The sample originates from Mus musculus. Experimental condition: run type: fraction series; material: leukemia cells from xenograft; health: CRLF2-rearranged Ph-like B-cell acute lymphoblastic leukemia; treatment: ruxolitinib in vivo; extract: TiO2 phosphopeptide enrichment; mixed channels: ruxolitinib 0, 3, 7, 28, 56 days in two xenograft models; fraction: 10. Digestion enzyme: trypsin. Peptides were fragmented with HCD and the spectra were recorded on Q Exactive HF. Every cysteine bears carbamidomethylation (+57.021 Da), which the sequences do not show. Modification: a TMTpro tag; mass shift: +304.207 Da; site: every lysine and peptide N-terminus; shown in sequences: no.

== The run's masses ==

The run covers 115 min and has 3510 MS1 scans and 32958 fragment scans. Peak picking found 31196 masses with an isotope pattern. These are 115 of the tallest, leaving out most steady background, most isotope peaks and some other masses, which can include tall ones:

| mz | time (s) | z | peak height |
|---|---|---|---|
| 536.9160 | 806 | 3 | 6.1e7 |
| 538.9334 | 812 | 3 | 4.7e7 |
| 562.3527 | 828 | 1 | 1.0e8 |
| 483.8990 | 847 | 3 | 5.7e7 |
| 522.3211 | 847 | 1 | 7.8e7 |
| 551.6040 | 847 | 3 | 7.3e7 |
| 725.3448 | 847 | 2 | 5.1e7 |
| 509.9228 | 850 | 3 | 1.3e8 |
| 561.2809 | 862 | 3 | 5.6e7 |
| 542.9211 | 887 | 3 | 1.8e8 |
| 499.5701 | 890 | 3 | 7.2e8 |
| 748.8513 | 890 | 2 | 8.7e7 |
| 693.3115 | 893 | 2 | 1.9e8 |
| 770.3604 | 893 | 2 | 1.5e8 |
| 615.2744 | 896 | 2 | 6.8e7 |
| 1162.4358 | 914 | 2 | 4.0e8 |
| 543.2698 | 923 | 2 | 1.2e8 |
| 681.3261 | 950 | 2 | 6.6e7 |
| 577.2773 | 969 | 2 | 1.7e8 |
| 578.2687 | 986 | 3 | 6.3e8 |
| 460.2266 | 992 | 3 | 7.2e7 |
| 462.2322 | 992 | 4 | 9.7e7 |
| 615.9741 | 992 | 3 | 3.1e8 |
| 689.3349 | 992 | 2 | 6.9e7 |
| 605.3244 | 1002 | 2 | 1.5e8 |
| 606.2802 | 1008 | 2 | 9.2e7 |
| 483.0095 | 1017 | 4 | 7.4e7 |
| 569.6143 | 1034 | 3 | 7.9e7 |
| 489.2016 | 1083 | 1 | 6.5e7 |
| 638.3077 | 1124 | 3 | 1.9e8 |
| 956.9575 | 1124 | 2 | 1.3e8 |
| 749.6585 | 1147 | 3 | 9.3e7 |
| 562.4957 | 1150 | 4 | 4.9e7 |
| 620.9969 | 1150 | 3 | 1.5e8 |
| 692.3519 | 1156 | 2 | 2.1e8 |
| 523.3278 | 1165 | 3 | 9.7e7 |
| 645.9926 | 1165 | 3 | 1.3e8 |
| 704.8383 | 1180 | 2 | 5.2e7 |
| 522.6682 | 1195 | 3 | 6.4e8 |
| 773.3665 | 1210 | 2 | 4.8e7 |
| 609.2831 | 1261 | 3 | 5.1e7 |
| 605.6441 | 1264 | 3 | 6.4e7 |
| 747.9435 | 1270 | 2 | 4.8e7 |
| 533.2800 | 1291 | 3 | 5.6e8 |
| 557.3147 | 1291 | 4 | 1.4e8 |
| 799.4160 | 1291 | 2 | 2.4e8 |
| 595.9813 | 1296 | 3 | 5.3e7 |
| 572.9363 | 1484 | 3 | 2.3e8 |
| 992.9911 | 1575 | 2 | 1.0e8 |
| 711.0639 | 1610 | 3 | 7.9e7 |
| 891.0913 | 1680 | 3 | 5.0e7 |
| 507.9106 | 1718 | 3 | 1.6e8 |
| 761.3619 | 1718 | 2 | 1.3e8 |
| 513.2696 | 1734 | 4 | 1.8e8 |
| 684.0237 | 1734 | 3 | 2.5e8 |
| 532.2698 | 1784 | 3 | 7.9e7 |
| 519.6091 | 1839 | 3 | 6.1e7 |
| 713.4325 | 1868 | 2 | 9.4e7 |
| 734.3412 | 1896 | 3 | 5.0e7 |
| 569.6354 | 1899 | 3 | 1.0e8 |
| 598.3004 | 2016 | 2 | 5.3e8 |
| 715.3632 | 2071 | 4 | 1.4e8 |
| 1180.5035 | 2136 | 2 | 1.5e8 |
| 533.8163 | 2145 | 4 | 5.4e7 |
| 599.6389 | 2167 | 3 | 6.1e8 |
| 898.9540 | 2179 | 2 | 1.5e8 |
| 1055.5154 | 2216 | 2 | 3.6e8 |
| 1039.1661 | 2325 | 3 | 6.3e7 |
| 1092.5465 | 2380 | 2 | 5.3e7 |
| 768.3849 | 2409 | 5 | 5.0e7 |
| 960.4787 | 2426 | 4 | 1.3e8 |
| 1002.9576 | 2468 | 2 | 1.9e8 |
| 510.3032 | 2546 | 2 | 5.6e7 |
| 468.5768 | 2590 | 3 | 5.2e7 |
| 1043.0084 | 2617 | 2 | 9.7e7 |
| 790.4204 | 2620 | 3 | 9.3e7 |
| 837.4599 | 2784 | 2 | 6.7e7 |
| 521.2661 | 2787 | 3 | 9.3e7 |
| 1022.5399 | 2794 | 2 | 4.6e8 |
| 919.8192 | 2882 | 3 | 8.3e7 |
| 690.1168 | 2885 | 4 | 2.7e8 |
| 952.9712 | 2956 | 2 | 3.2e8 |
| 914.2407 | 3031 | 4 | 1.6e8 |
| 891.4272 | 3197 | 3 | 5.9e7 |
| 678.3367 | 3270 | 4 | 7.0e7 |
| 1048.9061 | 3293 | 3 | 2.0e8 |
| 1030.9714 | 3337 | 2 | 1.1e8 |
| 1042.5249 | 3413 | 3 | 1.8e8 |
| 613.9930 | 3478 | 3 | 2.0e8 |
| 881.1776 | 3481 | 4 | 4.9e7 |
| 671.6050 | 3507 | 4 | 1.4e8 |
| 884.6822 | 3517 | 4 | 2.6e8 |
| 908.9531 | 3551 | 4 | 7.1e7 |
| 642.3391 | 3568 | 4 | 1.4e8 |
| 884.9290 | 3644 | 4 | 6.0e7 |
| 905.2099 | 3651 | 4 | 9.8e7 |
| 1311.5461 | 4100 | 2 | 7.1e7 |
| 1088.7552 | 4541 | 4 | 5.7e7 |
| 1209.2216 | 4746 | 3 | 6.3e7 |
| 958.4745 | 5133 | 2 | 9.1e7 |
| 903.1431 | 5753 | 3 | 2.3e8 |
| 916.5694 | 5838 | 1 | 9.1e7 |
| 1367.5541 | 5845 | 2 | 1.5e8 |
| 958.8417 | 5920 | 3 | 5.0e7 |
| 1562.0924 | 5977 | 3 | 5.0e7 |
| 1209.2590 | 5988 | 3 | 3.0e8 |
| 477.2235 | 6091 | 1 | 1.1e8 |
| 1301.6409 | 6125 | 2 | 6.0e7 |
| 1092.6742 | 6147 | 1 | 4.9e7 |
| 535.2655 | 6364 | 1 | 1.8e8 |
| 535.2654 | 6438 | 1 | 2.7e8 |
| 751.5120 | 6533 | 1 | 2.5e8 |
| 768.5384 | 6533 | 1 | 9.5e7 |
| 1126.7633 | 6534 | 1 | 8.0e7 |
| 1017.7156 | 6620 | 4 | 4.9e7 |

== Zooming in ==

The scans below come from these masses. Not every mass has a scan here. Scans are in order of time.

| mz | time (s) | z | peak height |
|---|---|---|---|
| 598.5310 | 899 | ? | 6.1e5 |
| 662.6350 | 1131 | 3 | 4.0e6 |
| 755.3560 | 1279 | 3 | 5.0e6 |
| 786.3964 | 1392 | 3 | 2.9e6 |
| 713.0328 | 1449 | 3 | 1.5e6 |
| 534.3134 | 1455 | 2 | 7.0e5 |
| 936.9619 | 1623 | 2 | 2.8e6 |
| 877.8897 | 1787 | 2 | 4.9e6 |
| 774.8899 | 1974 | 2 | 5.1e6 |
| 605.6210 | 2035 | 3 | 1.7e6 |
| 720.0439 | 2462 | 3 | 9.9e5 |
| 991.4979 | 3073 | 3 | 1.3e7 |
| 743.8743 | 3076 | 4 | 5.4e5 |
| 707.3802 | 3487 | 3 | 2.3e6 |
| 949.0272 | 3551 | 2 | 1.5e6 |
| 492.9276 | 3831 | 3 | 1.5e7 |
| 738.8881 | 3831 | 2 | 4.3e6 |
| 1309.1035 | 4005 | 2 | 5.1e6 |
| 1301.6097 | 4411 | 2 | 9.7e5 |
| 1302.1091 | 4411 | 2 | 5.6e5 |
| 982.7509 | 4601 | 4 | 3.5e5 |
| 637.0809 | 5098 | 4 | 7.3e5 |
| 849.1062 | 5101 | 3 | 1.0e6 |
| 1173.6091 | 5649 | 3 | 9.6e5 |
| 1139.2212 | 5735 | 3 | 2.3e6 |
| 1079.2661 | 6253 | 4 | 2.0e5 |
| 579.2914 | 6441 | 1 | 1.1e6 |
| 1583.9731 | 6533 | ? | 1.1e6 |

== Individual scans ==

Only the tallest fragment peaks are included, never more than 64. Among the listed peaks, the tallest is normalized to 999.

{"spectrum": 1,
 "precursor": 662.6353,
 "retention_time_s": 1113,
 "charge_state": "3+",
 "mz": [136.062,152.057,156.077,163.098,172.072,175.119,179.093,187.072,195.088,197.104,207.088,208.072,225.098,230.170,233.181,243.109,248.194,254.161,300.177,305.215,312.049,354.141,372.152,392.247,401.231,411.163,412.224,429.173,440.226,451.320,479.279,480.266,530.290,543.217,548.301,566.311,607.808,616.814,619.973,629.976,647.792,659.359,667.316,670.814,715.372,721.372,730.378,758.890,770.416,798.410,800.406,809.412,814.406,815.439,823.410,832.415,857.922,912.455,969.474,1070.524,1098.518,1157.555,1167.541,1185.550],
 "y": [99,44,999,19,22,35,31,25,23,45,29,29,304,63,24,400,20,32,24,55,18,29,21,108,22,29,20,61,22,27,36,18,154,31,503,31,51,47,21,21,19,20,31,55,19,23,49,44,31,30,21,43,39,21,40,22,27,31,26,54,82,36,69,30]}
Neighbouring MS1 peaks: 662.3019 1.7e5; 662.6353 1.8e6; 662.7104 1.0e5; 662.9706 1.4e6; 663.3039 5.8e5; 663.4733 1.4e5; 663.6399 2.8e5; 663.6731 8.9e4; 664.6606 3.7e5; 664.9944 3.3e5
Annotated peaks:
m/z 156.077: y1
m/z 243.109: y2
m/z 372.152: y3
m/z 429.173: y4
m/z 543.217: y5
m/z 670.814: y13^2
m/z 392.247: b1
m/z 479.279: b2
m/z 225.098: y2-H2O
m/z 354.141: y3-H2O
m/z 411.163: y4-H2O
m/z 548.301: b3-H3PO4
m/z 401.231: b5-H3PO4^2
m/z 616.814: b10-H3PO4^2
m/z 730.378: b12-H3PO4^2
m/z 758.890: b13-H3PO4^2
m/z 823.410: b14-H3PO4^2
m/z 629.976: prec-H3PO4^3
m/z 172.072: internal NG
m/z 187.072: internal GE
m/z 254.161: internal PR
m/z 440.226: internal PRGE
m/z 305.215: whole tag
Peptide candidates:
  SSS(+79.97)PRGEASSLNGESH - probable
  SSSPRGEASS(+79.97)LNGESH - unlikely

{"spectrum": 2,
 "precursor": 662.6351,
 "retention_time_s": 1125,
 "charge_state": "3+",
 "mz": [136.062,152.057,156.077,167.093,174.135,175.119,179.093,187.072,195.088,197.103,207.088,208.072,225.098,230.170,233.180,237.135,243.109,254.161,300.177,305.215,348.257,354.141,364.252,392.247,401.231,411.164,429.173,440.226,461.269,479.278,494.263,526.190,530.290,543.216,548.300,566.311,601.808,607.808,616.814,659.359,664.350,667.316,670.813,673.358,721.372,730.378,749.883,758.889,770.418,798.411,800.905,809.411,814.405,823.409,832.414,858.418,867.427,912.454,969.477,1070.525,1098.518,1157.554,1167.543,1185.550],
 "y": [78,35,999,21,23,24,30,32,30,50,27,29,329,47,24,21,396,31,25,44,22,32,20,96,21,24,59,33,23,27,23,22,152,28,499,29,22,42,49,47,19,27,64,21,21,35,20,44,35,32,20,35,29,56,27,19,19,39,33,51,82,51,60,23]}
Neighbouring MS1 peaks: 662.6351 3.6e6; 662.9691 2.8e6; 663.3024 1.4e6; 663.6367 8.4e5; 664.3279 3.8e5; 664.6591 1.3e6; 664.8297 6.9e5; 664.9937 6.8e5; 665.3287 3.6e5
Same precursor as scan 1 and at about the same time. Shared peaks include that scan's b1, b2, y1, y2, y4, y5 and y13^2.
Annotated peaks:
m/z 156.077: y1
m/z 243.109: y2
m/z 429.173: y4
m/z 543.216: y5
m/z 670.813: y13^2
m/z 392.247: b1
m/z 479.278: b2
m/z 225.098: y2-H2O
m/z 354.141: y3-H2O
m/z 411.164: y4-H2O
m/z 526.190: y5-NH3
m/z 461.269: b2-H2O
m/z 548.300: b3-H3PO4
m/z 401.231: b5-H3PO4^2
m/z 494.263: b7-H3PO4^2
m/z 616.814: b10-H3PO4^2
m/z 673.358: b11-H3PO4^2
m/z 730.378: b12-H3PO4^2
m/z 758.889: b13-H3PO4^2
m/z 823.409: b14-H3PO4^2
m/z 364.252: a1
m/z 187.072: internal GE
m/z 254.161: internal PR
m/z 440.226: internal PRGE
m/z 305.215: whole tag
Peptide candidates:
  SSS(+79.97)PRGEASSLNGESH - confident

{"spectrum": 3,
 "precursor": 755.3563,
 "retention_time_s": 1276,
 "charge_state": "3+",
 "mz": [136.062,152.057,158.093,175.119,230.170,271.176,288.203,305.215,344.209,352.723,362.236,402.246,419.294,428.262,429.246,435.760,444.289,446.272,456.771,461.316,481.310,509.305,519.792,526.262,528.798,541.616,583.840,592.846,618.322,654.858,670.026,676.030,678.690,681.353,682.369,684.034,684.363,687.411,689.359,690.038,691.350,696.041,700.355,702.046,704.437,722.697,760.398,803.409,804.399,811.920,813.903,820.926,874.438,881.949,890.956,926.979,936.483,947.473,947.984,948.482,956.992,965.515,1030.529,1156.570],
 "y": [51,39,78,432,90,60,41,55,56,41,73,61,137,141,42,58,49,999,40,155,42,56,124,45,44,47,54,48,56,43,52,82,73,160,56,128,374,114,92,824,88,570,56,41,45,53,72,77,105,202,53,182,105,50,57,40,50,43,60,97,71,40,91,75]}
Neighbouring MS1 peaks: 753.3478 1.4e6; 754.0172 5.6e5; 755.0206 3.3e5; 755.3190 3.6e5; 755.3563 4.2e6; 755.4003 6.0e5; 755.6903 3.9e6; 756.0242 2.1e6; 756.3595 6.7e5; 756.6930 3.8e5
Annotated peaks:
m/z 175.119: y1
m/z 288.203: y2
m/z 446.272: y4
m/z 618.322: y6
m/z 689.359: y7
m/z 760.398: y8
m/z 874.438: y9
m/z 1030.529: y11
m/z 461.316: b1
m/z 687.411: b3
m/z 344.209: b3^2
m/z 158.093: y1-NH3
m/z 271.176: y2-NH3
m/z 428.262: y4-H2O
m/z 429.246: y4-NH3
m/z 1156.570: y13-H3PO4
m/z 456.771: b5-H3PO4^2
m/z 722.697: prec-H3PO4^3
m/z 305.215: whole tag
Peptide candidates:
  RPES(+79.97)RGS(+79.97)GVNAAGDGTIR - confident

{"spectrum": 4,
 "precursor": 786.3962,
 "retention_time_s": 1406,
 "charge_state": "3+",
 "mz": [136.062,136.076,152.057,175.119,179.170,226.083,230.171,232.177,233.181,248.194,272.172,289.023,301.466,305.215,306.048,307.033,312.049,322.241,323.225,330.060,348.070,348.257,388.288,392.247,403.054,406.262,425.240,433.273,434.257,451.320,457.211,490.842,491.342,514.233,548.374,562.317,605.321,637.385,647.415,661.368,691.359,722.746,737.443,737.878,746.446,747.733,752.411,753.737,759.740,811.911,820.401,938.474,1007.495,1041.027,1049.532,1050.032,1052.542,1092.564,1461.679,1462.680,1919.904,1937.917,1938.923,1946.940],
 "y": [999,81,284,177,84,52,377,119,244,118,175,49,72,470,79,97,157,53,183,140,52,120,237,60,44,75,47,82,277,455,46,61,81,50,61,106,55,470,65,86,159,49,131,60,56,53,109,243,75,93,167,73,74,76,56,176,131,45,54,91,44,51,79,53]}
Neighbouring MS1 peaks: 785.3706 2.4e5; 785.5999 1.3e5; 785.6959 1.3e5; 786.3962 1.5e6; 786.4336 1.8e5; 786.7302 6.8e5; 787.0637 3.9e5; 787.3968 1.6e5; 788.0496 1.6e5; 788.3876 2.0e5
Annotated peaks:
m/z 451.320: y1
m/z 637.385: y3
m/z 752.411: y4
m/z 938.474: y6
m/z 434.257: b1
m/z 562.317: b2
m/z 691.359: b3
m/z 820.401: b4
m/z 1007.495: y7-H3PO4
m/z 661.368: b6-H3PO4^2
m/z 811.911: b9-H3PO4^2
m/z 406.262: a1
m/z 753.737: prec-H3PO4^3
m/z 305.215: whole tag
Peptide candidates:
  EQEEKS(+79.97)GEDGEK - confident

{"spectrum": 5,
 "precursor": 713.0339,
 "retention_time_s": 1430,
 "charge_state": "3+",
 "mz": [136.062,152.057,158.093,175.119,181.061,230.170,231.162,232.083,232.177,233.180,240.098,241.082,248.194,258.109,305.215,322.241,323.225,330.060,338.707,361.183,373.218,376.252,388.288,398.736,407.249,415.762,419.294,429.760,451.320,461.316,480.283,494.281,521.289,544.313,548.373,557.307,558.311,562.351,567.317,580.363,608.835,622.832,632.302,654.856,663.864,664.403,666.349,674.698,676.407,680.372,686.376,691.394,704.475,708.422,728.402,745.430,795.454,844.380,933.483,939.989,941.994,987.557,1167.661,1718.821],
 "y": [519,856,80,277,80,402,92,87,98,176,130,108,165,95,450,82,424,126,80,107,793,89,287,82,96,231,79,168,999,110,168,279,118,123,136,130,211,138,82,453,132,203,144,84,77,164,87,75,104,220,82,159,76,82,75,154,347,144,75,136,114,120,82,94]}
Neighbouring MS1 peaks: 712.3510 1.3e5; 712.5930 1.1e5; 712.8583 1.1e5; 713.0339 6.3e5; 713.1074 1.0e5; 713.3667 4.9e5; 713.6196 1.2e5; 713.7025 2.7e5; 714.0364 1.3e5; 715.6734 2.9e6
Annotated peaks: none made
Peptide candidates: none found

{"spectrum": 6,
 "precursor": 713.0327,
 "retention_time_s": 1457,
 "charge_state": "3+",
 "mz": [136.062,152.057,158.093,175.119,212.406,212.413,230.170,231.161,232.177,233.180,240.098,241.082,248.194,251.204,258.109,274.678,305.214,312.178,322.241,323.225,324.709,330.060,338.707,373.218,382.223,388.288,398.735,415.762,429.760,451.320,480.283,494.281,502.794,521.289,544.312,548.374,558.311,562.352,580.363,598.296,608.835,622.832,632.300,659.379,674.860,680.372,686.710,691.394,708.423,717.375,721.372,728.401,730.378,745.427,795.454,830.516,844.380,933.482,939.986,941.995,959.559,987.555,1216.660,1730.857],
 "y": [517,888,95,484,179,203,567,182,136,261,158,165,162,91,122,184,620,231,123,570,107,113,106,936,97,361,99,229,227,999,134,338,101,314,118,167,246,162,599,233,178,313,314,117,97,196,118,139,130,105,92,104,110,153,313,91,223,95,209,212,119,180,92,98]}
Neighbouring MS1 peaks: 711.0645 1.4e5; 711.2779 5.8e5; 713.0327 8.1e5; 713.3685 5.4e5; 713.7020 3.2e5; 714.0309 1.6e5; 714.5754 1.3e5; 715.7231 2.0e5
Annotated peaks: none made
Peptide candidates: no reliable match

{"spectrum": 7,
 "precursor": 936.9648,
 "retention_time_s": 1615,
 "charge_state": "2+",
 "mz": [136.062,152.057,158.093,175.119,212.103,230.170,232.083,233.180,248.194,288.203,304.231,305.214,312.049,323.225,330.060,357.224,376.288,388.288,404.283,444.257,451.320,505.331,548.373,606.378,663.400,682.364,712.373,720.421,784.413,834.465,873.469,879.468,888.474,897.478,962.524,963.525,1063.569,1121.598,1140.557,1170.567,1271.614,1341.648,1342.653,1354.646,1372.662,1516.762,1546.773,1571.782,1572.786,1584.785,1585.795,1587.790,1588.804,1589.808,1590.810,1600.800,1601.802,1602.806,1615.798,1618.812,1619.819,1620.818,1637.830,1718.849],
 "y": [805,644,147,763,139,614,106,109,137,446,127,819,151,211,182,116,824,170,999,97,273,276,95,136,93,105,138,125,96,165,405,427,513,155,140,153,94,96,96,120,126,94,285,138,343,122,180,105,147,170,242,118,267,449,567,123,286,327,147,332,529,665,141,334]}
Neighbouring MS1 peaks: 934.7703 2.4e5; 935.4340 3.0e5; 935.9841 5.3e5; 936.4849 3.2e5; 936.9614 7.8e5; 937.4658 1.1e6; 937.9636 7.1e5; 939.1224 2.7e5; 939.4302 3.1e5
Annotated peaks:
m/z 175.119: y1
m/z 288.203: y2
m/z 404.283: b1
m/z 505.331: b2
m/z 606.378: b3
m/z 663.400: b4
m/z 720.421: b5
m/z 834.465: b6
m/z 962.524: b7
m/z 1063.569: b8
m/z 158.093: y1-NH3
m/z 357.224: y3-H3PO4
m/z 444.257: y4-H3PO4
m/z 712.373: y7-H3PO4
m/z 376.288: a1
m/z 305.214: whole tag
m/z 963.525: b7+i
Peptide candidates:
  VTTGGNQTGPNSS(+79.97)IR - probable

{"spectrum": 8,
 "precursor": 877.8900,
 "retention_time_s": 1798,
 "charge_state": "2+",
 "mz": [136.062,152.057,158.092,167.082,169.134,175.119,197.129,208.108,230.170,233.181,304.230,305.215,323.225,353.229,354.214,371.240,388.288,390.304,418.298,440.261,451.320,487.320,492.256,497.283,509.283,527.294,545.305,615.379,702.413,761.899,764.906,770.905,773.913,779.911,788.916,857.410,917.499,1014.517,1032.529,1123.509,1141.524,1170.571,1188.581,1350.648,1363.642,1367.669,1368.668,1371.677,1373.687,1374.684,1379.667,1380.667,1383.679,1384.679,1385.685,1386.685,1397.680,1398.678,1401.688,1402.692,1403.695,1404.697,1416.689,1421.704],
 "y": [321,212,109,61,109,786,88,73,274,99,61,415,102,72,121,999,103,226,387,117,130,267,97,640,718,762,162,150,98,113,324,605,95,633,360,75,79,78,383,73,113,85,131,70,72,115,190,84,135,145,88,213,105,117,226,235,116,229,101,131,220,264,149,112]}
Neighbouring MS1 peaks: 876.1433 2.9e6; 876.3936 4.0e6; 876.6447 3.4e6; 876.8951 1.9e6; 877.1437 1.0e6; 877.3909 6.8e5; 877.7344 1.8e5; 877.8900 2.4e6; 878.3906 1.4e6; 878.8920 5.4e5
Annotated peaks:
m/z 175.119: y1
m/z 371.240: y3
m/z 418.298: b1
m/z 158.092: y1-NH3
m/z 353.229: y3-H2O
m/z 354.214: y3-NH3
m/z 440.261: y4-H3PO4
m/z 527.294: y5-H3PO4
m/z 857.410: y8-H3PO4
m/z 487.320: b2-H3PO4
m/z 615.379: b3-H3PO4
m/z 702.413: b4-H3PO4
m/z 917.499: b6-H3PO4
m/z 1032.529: b7-H3PO4
m/z 390.304: a1
m/z 305.215: whole tag
Peptide candidates:
  LS(+79.97)QSSQDSS(+79.97)PVR - probable
  LSQS(+79.97)SQDSS(+79.97)PVR - unlikely

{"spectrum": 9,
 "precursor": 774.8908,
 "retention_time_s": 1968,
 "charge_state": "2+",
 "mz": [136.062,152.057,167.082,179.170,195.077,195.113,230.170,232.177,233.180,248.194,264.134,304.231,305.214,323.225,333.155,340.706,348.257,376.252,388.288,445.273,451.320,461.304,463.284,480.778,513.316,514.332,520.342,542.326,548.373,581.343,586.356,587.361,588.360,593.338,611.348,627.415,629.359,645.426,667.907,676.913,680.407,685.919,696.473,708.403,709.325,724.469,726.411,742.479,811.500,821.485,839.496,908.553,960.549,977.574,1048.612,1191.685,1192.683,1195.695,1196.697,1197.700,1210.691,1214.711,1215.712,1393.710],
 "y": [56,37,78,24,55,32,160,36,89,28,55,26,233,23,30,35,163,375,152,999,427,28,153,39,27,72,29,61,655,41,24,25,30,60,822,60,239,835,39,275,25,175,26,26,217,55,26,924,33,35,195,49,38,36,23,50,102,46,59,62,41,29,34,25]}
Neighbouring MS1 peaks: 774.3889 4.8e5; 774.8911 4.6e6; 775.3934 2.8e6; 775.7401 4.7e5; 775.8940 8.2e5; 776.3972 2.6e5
Annotated peaks:
m/z 451.320: y1
m/z 548.373: y2
m/z 645.426: y3
m/z 742.479: y4
m/z 376.252: b1
m/z 627.415: y3-H2O
m/z 724.469: y4-H2O
m/z 811.500: y5-H3PO4
m/z 908.553: y6-H3PO4
m/z 445.273: b2-H3PO4
m/z 542.326: b3-H3PO4
m/z 709.325: b4-H3PO4
m/z 348.257: a1
m/z 195.113: internal PP
m/z 305.214: whole tag
Peptide candidates:
  AS(+79.97)PS(+79.97)PPPK - confident

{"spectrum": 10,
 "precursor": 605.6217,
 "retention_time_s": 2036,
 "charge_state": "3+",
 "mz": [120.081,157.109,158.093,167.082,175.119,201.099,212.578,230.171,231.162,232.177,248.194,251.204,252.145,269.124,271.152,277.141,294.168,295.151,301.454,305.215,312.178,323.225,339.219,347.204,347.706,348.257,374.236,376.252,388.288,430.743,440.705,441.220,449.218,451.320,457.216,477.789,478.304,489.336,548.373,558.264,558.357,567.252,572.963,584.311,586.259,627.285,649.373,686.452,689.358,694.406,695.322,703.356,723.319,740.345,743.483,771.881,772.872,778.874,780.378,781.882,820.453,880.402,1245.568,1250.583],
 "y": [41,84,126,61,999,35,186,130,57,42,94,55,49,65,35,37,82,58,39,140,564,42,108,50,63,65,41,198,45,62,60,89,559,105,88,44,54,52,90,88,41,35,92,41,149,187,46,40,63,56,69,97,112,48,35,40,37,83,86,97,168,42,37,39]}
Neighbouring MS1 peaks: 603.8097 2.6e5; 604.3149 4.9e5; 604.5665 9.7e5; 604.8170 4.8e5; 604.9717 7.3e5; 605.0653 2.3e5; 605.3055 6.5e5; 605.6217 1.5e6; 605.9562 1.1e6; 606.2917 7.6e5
Annotated peaks:
m/z 175.119: y1
m/z 312.178: y2
m/z 441.220: y3
m/z 627.285: y5
m/z 449.218: y7^2
m/z 376.252: b1
m/z 489.336: b2
m/z 157.109: y1-H2O
m/z 158.093: y1-NH3
m/z 294.168: y2-H2O
m/z 295.151: y2-NH3
m/z 880.402: y7-NH3
m/z 440.705: y7-NH3^2
m/z 558.357: b3-H3PO4
m/z 820.453: b5-H3PO4
m/z 703.356: b10-H3PO4^2
m/z 771.881: b11-H3PO4^2
m/z 348.257: a1
m/z 572.963: prec-H3PO4^3
m/z 271.152: internal NR
m/z 457.216: internal NRGE
m/z 120.081: imm(F)
m/z 305.215: whole tag
Peptide candidates:
  ALS(+79.97)FDNRGEEHR - confident

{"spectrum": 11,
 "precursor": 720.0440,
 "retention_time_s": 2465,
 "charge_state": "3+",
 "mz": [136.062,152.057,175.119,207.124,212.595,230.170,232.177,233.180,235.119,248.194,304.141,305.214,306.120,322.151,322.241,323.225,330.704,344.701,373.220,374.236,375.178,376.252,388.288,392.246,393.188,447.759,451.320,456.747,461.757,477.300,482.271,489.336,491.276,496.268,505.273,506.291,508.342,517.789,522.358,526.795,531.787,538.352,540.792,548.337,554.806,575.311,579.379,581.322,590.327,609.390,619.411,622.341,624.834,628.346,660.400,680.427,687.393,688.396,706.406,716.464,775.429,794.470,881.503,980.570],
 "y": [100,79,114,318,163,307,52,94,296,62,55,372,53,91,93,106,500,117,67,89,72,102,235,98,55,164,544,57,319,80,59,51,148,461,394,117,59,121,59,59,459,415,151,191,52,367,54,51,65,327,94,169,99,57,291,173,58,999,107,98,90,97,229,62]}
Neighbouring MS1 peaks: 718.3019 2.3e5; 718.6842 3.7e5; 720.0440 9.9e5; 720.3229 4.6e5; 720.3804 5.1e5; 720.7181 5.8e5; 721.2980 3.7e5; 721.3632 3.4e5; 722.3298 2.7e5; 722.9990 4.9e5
Annotated peaks:
m/z 451.320: y1
m/z 538.352: y2
m/z 609.390: y3
m/z 680.427: y4
m/z 794.470: y5
m/z 881.503: y6
m/z 980.570: y7
m/z 392.246: b1
m/z 506.291: b2
m/z 482.271: y7-NH3^2
m/z 517.789: y8-NH3^2
m/z 575.311: b3-H3PO4
m/z 688.396: b4-H3PO4
m/z 461.757: b6-H3PO4^2
m/z 505.273: b7-H3PO4^2
m/z 540.792: b8-H3PO4^2
m/z 590.327: b9-H3PO4^2
m/z 207.124: internal PH-CO
m/z 235.119: internal PH
m/z 304.141: internal PHS-H2O
m/z 322.151: internal PHS
m/z 393.188: internal PHSA
m/z 305.214: whole tag
Peptide candidates:
  SNS(+79.97)LPHSAVSNAASK - confident

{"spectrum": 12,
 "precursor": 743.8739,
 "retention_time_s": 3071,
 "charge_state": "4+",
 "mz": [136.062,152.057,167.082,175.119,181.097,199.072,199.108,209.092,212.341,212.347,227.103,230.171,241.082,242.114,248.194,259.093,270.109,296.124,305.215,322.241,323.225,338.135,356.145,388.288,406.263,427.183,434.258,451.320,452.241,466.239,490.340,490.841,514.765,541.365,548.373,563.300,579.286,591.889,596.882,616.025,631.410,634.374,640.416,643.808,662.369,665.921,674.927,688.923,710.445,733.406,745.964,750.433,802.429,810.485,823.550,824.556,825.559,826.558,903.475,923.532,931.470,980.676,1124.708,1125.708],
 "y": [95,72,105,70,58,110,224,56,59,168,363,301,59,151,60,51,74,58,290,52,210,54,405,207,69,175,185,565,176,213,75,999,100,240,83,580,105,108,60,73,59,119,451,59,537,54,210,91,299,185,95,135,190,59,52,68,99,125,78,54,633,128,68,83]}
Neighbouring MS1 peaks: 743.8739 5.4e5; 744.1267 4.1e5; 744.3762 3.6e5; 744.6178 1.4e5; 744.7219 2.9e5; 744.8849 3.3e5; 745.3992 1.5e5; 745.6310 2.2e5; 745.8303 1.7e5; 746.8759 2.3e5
Annotated peaks:
m/z 451.320: y1
m/z 980.676: y3
m/z 490.841: y3^2
m/z 541.365: y4^2
m/z 591.889: y5^2
m/z 640.416: y6^2
m/z 434.258: b1
m/z 563.300: b2
m/z 662.369: b3
m/z 733.406: b4
m/z 631.410: y6-H2O^2
m/z 674.927: y7-H3PO4^2
m/z 710.445: y8-H3PO4^2
m/z 750.433: y8-H2O^2
m/z 745.964: y9-H3PO4^2
m/z 810.485: y10-H3PO4^2
m/z 923.532: y12-H3PO4^2
m/z 802.429: b5-H3PO4
m/z 931.470: b6-H3PO4
m/z 406.263: a1
m/z 634.374: a3
m/z 181.097: internal PT-H2O
m/z 199.108: internal PT
m/z 209.092: internal EP-H2O
m/z 227.103: internal EP
m/z 241.082: internal EE-H2O
m/z 259.093: internal EE
m/z 338.135: internal EPE-H2O
m/z 356.145: internal EPE
m/z 427.183: internal PEEA
m/z 305.215: whole tag
Peptide candidates:
  EEVAS(+79.97)EPEEAAS(+79.97)PTTPKK - confident

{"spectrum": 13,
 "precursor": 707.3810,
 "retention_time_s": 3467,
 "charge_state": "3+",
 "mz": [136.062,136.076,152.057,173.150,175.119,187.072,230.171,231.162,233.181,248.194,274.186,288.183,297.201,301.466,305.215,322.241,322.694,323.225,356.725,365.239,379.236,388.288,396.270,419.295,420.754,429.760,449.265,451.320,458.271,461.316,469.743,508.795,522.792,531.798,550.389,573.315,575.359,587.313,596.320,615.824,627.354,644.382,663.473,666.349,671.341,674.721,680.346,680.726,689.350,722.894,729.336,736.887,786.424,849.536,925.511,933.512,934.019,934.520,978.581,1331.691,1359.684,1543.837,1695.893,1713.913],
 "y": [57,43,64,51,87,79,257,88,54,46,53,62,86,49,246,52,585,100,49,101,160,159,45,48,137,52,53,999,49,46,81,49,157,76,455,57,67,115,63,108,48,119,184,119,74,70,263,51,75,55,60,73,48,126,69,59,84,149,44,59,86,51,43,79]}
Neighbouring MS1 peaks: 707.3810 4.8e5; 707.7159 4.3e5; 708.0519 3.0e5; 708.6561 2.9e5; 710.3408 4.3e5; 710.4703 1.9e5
Annotated peaks:
m/z 451.320: y1
m/z 550.389: y2
m/z 663.473: y3
m/z 849.536: y5
m/z 978.581: y6
m/z 461.316: b1
m/z 231.162: b1^2
m/z 575.359: b2
m/z 288.183: b2^2
m/z 729.336: b10^2
m/z 644.382: b3-H3PO4
m/z 322.694: b3-H3PO4^2
m/z 379.236: b4-H3PO4^2
m/z 429.760: b5-H3PO4^2
m/z 469.743: b5-H2O^2
m/z 458.271: b6-H3PO4^2
m/z 522.792: b7-H3PO4^2
m/z 587.313: b8-H3PO4^2
m/z 615.824: b9-H3PO4^2
m/z 1359.684: b10-H3PO4
m/z 680.346: b10-H3PO4^2
m/z 736.887: b11-H3PO4^2
m/z 786.424: b12-H3PO4^2
m/z 674.721: prec-H3PO4^3
m/z 187.072: internal GE
m/z 305.215: whole tag
Peptide candidates:
  RNS(+79.97)LTGEEGELVK - confident

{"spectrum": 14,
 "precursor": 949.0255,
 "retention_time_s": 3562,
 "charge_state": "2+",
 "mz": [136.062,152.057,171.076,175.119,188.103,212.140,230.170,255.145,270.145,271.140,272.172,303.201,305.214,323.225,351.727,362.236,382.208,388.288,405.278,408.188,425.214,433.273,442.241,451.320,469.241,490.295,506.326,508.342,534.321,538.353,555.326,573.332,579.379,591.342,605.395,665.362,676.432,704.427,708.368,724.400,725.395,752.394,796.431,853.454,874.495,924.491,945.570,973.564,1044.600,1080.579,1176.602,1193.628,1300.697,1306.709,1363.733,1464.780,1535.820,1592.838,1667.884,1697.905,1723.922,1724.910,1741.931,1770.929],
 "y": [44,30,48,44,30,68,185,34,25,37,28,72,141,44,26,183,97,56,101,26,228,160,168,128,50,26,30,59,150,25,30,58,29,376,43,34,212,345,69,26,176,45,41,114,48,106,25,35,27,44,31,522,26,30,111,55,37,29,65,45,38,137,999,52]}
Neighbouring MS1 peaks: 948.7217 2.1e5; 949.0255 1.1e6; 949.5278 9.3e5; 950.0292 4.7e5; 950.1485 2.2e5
Annotated peaks:
m/z 175.119: y1
m/z 272.172: y2
m/z 442.241: y4
m/z 555.326: y5
m/z 725.395: y7
m/z 796.431: y8
m/z 853.454: y9
m/z 924.491: y10
m/z 1080.579: y12
m/z 1193.628: y13
m/z 1306.709: y14
m/z 1363.733: y15
m/z 1464.780: y16
m/z 1535.820: y17
m/z 362.236: b1
m/z 433.273: b2
m/z 534.321: b3
m/z 591.342: b4
m/z 704.427: b5
m/z 874.495: b7
m/z 973.564: b8
m/z 1044.600: b9
m/z 255.145: y2-NH3
m/z 425.214: y4-NH3
m/z 708.368: y7-NH3
m/z 1176.602: y13-NH3
m/z 573.332: b4-H2O
m/z 405.278: a2
m/z 506.326: a3
m/z 676.432: a5
m/z 945.570: a8
m/z 171.076: internal P(+15.99)G
m/z 270.145: internal P(+15.99)GV
m/z 469.241: internal P(+15.99)GVAGA
m/z 305.214: whole tag
Peptide candidates:
  GATGLP(+15.99)GVAGAP(+15.99)GLP(+15.99)GPR - likely

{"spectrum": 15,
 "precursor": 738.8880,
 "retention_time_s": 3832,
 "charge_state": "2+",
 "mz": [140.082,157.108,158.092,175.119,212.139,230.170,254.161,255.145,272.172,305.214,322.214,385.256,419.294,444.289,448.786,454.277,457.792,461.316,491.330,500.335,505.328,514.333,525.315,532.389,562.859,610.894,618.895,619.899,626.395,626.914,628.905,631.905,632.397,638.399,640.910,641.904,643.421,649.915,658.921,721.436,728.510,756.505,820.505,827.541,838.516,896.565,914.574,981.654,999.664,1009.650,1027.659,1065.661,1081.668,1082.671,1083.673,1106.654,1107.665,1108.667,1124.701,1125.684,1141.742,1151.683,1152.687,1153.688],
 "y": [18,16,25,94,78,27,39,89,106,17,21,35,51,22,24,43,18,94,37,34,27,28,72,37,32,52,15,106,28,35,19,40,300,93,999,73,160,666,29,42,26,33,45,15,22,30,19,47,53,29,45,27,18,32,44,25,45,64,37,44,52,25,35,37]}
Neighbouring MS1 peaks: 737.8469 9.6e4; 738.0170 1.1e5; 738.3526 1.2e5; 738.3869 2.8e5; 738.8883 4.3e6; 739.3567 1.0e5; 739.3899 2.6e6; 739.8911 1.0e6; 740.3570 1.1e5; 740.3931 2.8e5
Annotated peaks:
m/z 175.119: y1
m/z 272.172: y2
m/z 385.256: y3
m/z 461.316: b1
m/z 157.108: y1-H2O
m/z 158.092: y1-NH3
m/z 254.161: y2-H2O
m/z 255.145: y2-NH3
m/z 454.277: y4-H3PO4
m/z 525.315: y5-H3PO4
m/z 638.399: y6-H3PO4
m/z 643.421: b3-H3PO4
m/z 756.505: b4-H3PO4
m/z 827.541: b5-H3PO4
m/z 532.389: a2
m/z 305.214: whole tag
Peptide candidates:
  RVT(+79.97)IAS(+79.97)LPR - confident

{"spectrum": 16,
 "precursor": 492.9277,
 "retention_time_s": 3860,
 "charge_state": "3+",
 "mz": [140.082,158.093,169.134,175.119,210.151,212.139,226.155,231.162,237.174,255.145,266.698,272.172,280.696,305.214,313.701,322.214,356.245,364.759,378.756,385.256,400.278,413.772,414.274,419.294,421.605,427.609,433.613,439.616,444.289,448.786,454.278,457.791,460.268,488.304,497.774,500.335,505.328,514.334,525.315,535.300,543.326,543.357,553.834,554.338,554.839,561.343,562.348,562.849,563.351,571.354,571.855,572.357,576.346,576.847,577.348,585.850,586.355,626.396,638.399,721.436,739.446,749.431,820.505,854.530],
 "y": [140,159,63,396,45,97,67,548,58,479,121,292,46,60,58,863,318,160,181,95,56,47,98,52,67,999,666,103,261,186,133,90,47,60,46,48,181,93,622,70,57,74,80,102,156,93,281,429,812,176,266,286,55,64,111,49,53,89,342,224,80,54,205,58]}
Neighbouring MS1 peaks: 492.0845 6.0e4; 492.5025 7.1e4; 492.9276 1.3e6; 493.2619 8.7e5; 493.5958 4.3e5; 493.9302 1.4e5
The same neutral mass as scan 15, at another charge and at about the same time. The peaks in common include scan 15's y1, y2 and y3.
Annotated peaks:
m/z 175.119: y1
m/z 272.172: y2
m/z 385.256: y3
m/z 231.162: b1^2
m/z 280.696: b2^2
m/z 158.093: y1-NH3
m/z 255.145: y2-NH3
m/z 454.278: y4-H3PO4
m/z 525.315: y5-H3PO4
m/z 638.399: y6-H3PO4
m/z 543.357: b2-NH3
m/z 322.214: b3-H3PO4^2
m/z 378.756: b4-H3PO4^2
m/z 414.274: b5-H3PO4^2
m/z 497.774: b6-H3PO4^2
m/z 460.268: prec-H3PO4^3
m/z 305.214: whole tag
Peptide candidates:
  RVT(+79.97)IAS(+79.97)LPR - confident

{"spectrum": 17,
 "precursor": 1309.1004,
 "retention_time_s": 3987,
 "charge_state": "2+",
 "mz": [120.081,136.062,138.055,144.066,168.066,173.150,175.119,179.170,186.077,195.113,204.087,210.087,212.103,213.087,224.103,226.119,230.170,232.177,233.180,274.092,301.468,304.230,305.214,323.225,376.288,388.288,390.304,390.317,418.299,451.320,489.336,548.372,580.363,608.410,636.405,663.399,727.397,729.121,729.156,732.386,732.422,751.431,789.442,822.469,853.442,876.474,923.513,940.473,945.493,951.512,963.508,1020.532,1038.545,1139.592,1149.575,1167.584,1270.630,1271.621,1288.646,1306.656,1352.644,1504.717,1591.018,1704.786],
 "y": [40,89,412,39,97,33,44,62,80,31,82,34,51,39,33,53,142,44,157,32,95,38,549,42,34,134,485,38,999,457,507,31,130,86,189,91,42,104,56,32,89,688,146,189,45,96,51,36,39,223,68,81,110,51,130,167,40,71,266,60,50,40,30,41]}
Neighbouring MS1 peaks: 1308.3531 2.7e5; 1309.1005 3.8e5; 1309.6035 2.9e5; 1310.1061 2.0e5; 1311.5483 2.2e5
Annotated peaks:
m/z 451.320: y1
m/z 580.363: y2
m/z 727.397: y3
m/z 418.299: b1
m/z 489.336: b2
m/z 636.405: b3
m/z 751.431: b4
m/z 822.469: b5
m/z 951.512: b6
m/z 1038.545: b7
m/z 1167.584: b8
m/z 663.399: y3-CH4SO
m/z 853.442: y5-H3PO4
m/z 940.473: y6-H3PO4
m/z 1352.644: y10-H3PO4
m/z 1020.532: b7-H2O
m/z 1149.575: b8-H2O
m/z 390.304: a1
m/z 608.410: a3
m/z 923.513: a6
m/z 1139.592: a8
m/z 212.103: internal PN
m/z 120.081: imm(F)
m/z 305.214: whole tag
Peptide candidates:
  IAFDAESEPNNSSGS(+79.97)M(+15.99)EK - likely
  IAFDAESEPNNSS(+79.97)GSM(+15.99)EK - unlikely
  IAFDAESEPNNS(+79.97)SGSM(+15.99)EK - unlikely

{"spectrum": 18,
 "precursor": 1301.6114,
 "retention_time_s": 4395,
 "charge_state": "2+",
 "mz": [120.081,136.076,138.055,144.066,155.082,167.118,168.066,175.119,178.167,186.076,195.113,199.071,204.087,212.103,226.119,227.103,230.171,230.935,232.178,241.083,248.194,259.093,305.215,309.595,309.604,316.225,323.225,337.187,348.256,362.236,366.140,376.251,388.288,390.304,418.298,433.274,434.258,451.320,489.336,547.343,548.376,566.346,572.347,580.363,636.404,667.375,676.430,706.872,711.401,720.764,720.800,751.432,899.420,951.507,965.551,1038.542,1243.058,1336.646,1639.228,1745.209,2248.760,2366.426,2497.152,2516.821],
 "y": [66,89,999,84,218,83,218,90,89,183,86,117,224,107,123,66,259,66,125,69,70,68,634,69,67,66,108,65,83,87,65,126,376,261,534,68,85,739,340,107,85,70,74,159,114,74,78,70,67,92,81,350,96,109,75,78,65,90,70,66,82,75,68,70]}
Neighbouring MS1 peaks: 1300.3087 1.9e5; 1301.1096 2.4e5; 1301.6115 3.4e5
Annotated peaks:
m/z 451.320: y1
m/z 580.363: y2
m/z 711.401: y3
m/z 418.298: b1
m/z 489.336: b2
m/z 636.404: b3
m/z 751.432: b4
m/z 951.507: b6
m/z 1038.542: b7
m/z 1336.646: y10-H3PO4
m/z 390.304: a1
m/z 120.081: imm(F)
m/z 305.215: whole tag
Peptide candidates:
  IAFDAESEPNNSSGS(+79.97)MEK picked at isotope +1 - unlikely
  IAFDAESEPNNS(+79.97)SGSMEK picked at isotope +1 - unlikely
  IAFDAESEPNNSS(+79.97)GSMEK picked at isotope +1 - unlikely

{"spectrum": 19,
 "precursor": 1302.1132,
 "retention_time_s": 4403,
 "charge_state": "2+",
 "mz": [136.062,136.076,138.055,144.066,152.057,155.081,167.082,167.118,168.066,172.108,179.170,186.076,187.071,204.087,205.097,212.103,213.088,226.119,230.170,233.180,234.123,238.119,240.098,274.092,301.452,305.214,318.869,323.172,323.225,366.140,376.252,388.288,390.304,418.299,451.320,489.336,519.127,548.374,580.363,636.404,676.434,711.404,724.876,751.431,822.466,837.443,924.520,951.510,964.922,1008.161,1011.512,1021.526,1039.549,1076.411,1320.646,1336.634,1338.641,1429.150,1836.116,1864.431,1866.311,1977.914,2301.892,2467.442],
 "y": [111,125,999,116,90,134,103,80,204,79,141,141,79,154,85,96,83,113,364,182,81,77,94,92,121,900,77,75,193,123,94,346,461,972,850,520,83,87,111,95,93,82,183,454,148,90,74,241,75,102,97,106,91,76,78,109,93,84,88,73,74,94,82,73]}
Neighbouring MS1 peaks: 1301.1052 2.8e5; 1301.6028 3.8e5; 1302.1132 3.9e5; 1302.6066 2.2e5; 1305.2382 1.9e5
Annotated peaks:
m/z 451.320: y1
m/z 580.363: y2
m/z 711.404: y3
m/z 418.299: b1
m/z 489.336: b2
m/z 636.404: b3
m/z 751.431: b4
m/z 822.466: b5
m/z 951.510: b6
m/z 837.443: y5-H3PO4
m/z 1011.512: y7-H3PO4
m/z 390.304: a1
m/z 305.214: whole tag
Peptide candidates:
  IAFDAESEPNNSSGS(+79.97)MEK picked at isotope +2 - likely
  IAFDAESEPNNSS(+79.97)GSMEK picked at isotope +2 - unlikely
  IAFDAESEPNNS(+79.97)SGSMEK picked at isotope +2 - unlikely

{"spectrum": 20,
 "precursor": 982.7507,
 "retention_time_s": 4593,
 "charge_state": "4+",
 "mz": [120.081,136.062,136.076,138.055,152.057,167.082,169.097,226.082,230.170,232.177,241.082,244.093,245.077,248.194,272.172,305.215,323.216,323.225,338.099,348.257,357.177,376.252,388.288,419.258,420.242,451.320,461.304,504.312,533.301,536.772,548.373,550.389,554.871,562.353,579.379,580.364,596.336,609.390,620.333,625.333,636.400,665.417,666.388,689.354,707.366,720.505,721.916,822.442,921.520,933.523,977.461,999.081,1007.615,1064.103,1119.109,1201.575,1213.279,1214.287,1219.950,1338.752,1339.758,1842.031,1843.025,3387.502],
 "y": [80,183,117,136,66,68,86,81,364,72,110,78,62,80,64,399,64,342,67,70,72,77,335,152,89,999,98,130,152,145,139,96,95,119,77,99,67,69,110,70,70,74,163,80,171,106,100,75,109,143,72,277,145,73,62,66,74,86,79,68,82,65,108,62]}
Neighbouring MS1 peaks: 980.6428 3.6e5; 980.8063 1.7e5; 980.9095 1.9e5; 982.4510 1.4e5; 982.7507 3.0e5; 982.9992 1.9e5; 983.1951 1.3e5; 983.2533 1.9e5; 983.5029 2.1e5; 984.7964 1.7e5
Annotated peaks:
m/z 451.320: y1
m/z 720.505: y3
m/z 1007.615: y6
m/z 504.312: y6^2
m/z 1338.752: y9
m/z 999.081: y12^2
m/z 666.388: y12^3
m/z 419.258: b1
m/z 533.301: b2
m/z 620.333: b3
m/z 707.366: b4
m/z 1119.109: y14-H2O^2
m/z 689.354: b4-H2O
m/z 977.461: b7-H3PO4
m/z 357.177: internal NIE
m/z 305.215: whole tag
m/z 1339.758: y9+i
Peptide candidates:
  NNSSSS(+79.97)NIENELEEPKETTEGTELRK - possible
  NNSSS(+79.97)SNIENELEEPKETTEGTELRK - unlikely

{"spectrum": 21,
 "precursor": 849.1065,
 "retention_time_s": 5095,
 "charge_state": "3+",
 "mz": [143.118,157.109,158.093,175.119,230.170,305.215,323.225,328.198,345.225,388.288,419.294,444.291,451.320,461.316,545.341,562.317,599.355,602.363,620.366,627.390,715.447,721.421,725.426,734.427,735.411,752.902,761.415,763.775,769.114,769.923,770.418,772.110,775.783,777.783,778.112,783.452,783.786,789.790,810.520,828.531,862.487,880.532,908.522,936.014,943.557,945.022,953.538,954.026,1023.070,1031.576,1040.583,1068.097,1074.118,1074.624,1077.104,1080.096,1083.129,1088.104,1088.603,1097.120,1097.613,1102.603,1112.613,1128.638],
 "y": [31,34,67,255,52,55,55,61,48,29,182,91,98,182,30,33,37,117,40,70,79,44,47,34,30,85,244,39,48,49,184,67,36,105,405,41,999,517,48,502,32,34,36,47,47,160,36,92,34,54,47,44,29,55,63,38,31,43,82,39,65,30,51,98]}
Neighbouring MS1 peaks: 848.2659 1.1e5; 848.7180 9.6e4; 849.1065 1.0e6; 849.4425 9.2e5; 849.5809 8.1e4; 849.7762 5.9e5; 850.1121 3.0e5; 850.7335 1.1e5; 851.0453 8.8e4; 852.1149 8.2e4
Annotated peaks:
m/z 175.119: y1
m/z 345.225: y3
m/z 444.291: y4
m/z 545.341: y5
m/z 602.363: y6
m/z 715.447: y7
m/z 828.531: y8
m/z 943.557: y9
m/z 1128.638: y11
m/z 735.411: y14^2
m/z 461.316: b1
m/z 157.109: y1-H2O
m/z 158.093: y1-NH3
m/z 328.198: y3-NH3
m/z 810.520: y8-H2O
m/z 769.923: y15-H3PO4^2
m/z 627.390: b3-H3PO4
m/z 305.215: whole tag
Peptide candidates:
  RPS(+79.97)ALS(+79.97)QGRGQDLLGTVGIR - confident

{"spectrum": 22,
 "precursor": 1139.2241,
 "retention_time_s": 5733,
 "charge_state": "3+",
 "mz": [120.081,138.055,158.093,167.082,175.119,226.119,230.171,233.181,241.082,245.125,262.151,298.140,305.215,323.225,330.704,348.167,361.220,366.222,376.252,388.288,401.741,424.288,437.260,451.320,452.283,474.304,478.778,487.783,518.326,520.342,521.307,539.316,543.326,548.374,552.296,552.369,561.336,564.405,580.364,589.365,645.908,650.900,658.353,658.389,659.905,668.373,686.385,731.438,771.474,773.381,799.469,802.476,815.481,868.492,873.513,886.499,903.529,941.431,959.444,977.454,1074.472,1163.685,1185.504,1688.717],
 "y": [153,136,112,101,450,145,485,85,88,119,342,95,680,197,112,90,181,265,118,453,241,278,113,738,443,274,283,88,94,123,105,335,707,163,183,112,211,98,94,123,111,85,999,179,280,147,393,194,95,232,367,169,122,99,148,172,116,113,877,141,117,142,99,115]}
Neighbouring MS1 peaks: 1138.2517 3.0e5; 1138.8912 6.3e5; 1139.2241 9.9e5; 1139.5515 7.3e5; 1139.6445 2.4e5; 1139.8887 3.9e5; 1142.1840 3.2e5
Annotated peaks:
m/z 175.119: y1
m/z 262.151: y2
m/z 361.220: y3
m/z 474.304: y4
m/z 452.283: b1
m/z 539.316: b2
m/z 686.385: b3
m/z 799.469: b4
m/z 886.499: b5
m/z 659.905: b6^2
m/z 815.481: b9^2
m/z 158.093: y1-NH3
m/z 245.125: y2-NH3
m/z 543.326: y5-H3PO4
m/z 658.353: y6-H3PO4
m/z 773.381: y7-H3PO4
m/z 959.444: y9-H3PO4
m/z 1074.472: y10-H3PO4
m/z 521.307: b2-H2O
m/z 668.373: b3-H2O
m/z 868.492: b5-H2O
m/z 650.900: b6-H2O^2
m/z 424.288: a1
m/z 658.389: a3
m/z 771.474: a4
m/z 520.342: internal SK
m/z 120.081: imm(F)
m/z 305.215: whole tag
Peptide candidates:
  FSFLSKPVDENNQQDGEDDS(+79.97)LVSR picked at isotope +1 - probable
  FSFLSKPVDEN(+0.98)NQQDGEDDS(+79.97)LVSR - unlikely

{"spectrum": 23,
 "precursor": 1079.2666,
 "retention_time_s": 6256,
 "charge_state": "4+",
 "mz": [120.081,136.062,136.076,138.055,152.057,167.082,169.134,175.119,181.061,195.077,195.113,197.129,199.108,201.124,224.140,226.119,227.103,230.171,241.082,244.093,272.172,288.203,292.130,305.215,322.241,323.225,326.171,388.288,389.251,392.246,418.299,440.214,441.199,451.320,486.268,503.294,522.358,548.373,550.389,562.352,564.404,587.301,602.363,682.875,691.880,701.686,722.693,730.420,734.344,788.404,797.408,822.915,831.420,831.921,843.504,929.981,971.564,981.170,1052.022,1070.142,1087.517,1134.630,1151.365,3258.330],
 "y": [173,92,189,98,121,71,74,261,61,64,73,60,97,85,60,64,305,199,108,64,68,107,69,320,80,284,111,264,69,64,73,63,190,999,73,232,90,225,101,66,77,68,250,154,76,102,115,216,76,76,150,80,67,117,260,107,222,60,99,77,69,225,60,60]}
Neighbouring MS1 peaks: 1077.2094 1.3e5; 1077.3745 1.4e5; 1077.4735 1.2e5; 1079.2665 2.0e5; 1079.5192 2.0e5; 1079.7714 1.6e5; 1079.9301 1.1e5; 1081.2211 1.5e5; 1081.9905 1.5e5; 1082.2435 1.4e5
Annotated peaks:
m/z 175.119: y1
m/z 288.203: y2
m/z 389.251: y3
m/z 503.294: y4
m/z 602.363: y5
m/z 730.420: y6
m/z 843.504: y7
m/z 971.564: y8
m/z 1134.630: y9
m/z 486.268: y4-NH3
m/z 682.875: b7-H3PO4^2
m/z 797.408: b10-H3PO4^2
m/z 326.171: internal PEV
m/z 440.214: internal PVQD
m/z 441.199: internal PEVD
m/z 136.076: imm(Y)
m/z 305.215: whole tag
Peptide candidates:
  RKGS(+79.97)DDDGGDS(+79.97)PVQDIDTPEVDLYQLQVNTLR - possible
  RKGS(+79.97)DDDGGDSPVQDIDT(+79.97)PEVDLYQLQVNTLR - unlikely
  RKGSDDDGGDS(+79.97)PVQDIDT(+79.97)PEVDLYQLQVNTLR - unlikely

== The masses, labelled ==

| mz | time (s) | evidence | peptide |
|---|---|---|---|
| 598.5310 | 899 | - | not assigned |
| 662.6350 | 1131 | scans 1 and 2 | SSS(+79.97)PRGEASSLNGESH |
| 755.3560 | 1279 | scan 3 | RPES(+79.97)RGS(+79.97)GVNAAGDGTIR |
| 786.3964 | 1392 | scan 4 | EQEEKS(+79.97)GEDGEK |
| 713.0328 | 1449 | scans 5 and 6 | not assigned |
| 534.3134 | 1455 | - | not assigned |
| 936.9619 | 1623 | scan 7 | VTTGGNQTGPNSS(+79.97)IR |
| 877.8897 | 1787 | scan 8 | LS(+79.97)QSSQDSS(+79.97)PVR (site uncertain) |
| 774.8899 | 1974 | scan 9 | AS(+79.97)PS(+79.97)PPPK |
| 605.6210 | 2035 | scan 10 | ALS(+79.97)FDNRGEEHR |
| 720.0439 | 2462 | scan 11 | SNS(+79.97)LPHSAVSNAASK |
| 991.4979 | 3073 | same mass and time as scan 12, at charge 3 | EEVAS(+79.97)EPEEAAS(+79.97)PTTPKK |
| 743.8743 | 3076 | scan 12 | EEVAS(+79.97)EPEEAAS(+79.97)PTTPKK |
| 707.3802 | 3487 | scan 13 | RNS(+79.97)LTGEEGELVK |
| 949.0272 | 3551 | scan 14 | GATGLP(+15.99)GVAGAP(+15.99)GLP(+15.99)GPR (uncertain) |
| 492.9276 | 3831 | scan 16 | RVT(+79.97)IAS(+79.97)LPR |
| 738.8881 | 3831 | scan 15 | RVT(+79.97)IAS(+79.97)LPR |
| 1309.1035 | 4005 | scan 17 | IAFDAESEPNNSSGS(+79.97)M(+15.99)EK (site uncertain) |
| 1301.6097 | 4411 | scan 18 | IAFDAESEPNNSSGS(+79.97)MEK picked at isotope +1 (site uncertain) |
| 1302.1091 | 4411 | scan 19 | IAFDAESEPNNSSGS(+79.97)MEK picked at isotope +2 (site uncertain) |
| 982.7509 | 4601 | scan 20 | NNSSSS(+79.97)NIENELEEPKETTEGTELRK (site uncertain) |
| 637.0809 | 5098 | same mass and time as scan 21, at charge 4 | RPS(+79.97)ALS(+79.97)QGRGQDLLGTVGIR |
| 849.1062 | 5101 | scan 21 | RPS(+79.97)ALS(+79.97)QGRGQDLLGTVGIR |
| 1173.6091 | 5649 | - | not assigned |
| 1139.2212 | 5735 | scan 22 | FSFLSKPVDENNQQDGEDDS(+79.97)LVSR picked at isotope +1 |
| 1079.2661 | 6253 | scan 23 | RKGS(+79.97)DDDGGDS(+79.97)PVQDIDTPEVDLYQLQVNTLR (site uncertain) |
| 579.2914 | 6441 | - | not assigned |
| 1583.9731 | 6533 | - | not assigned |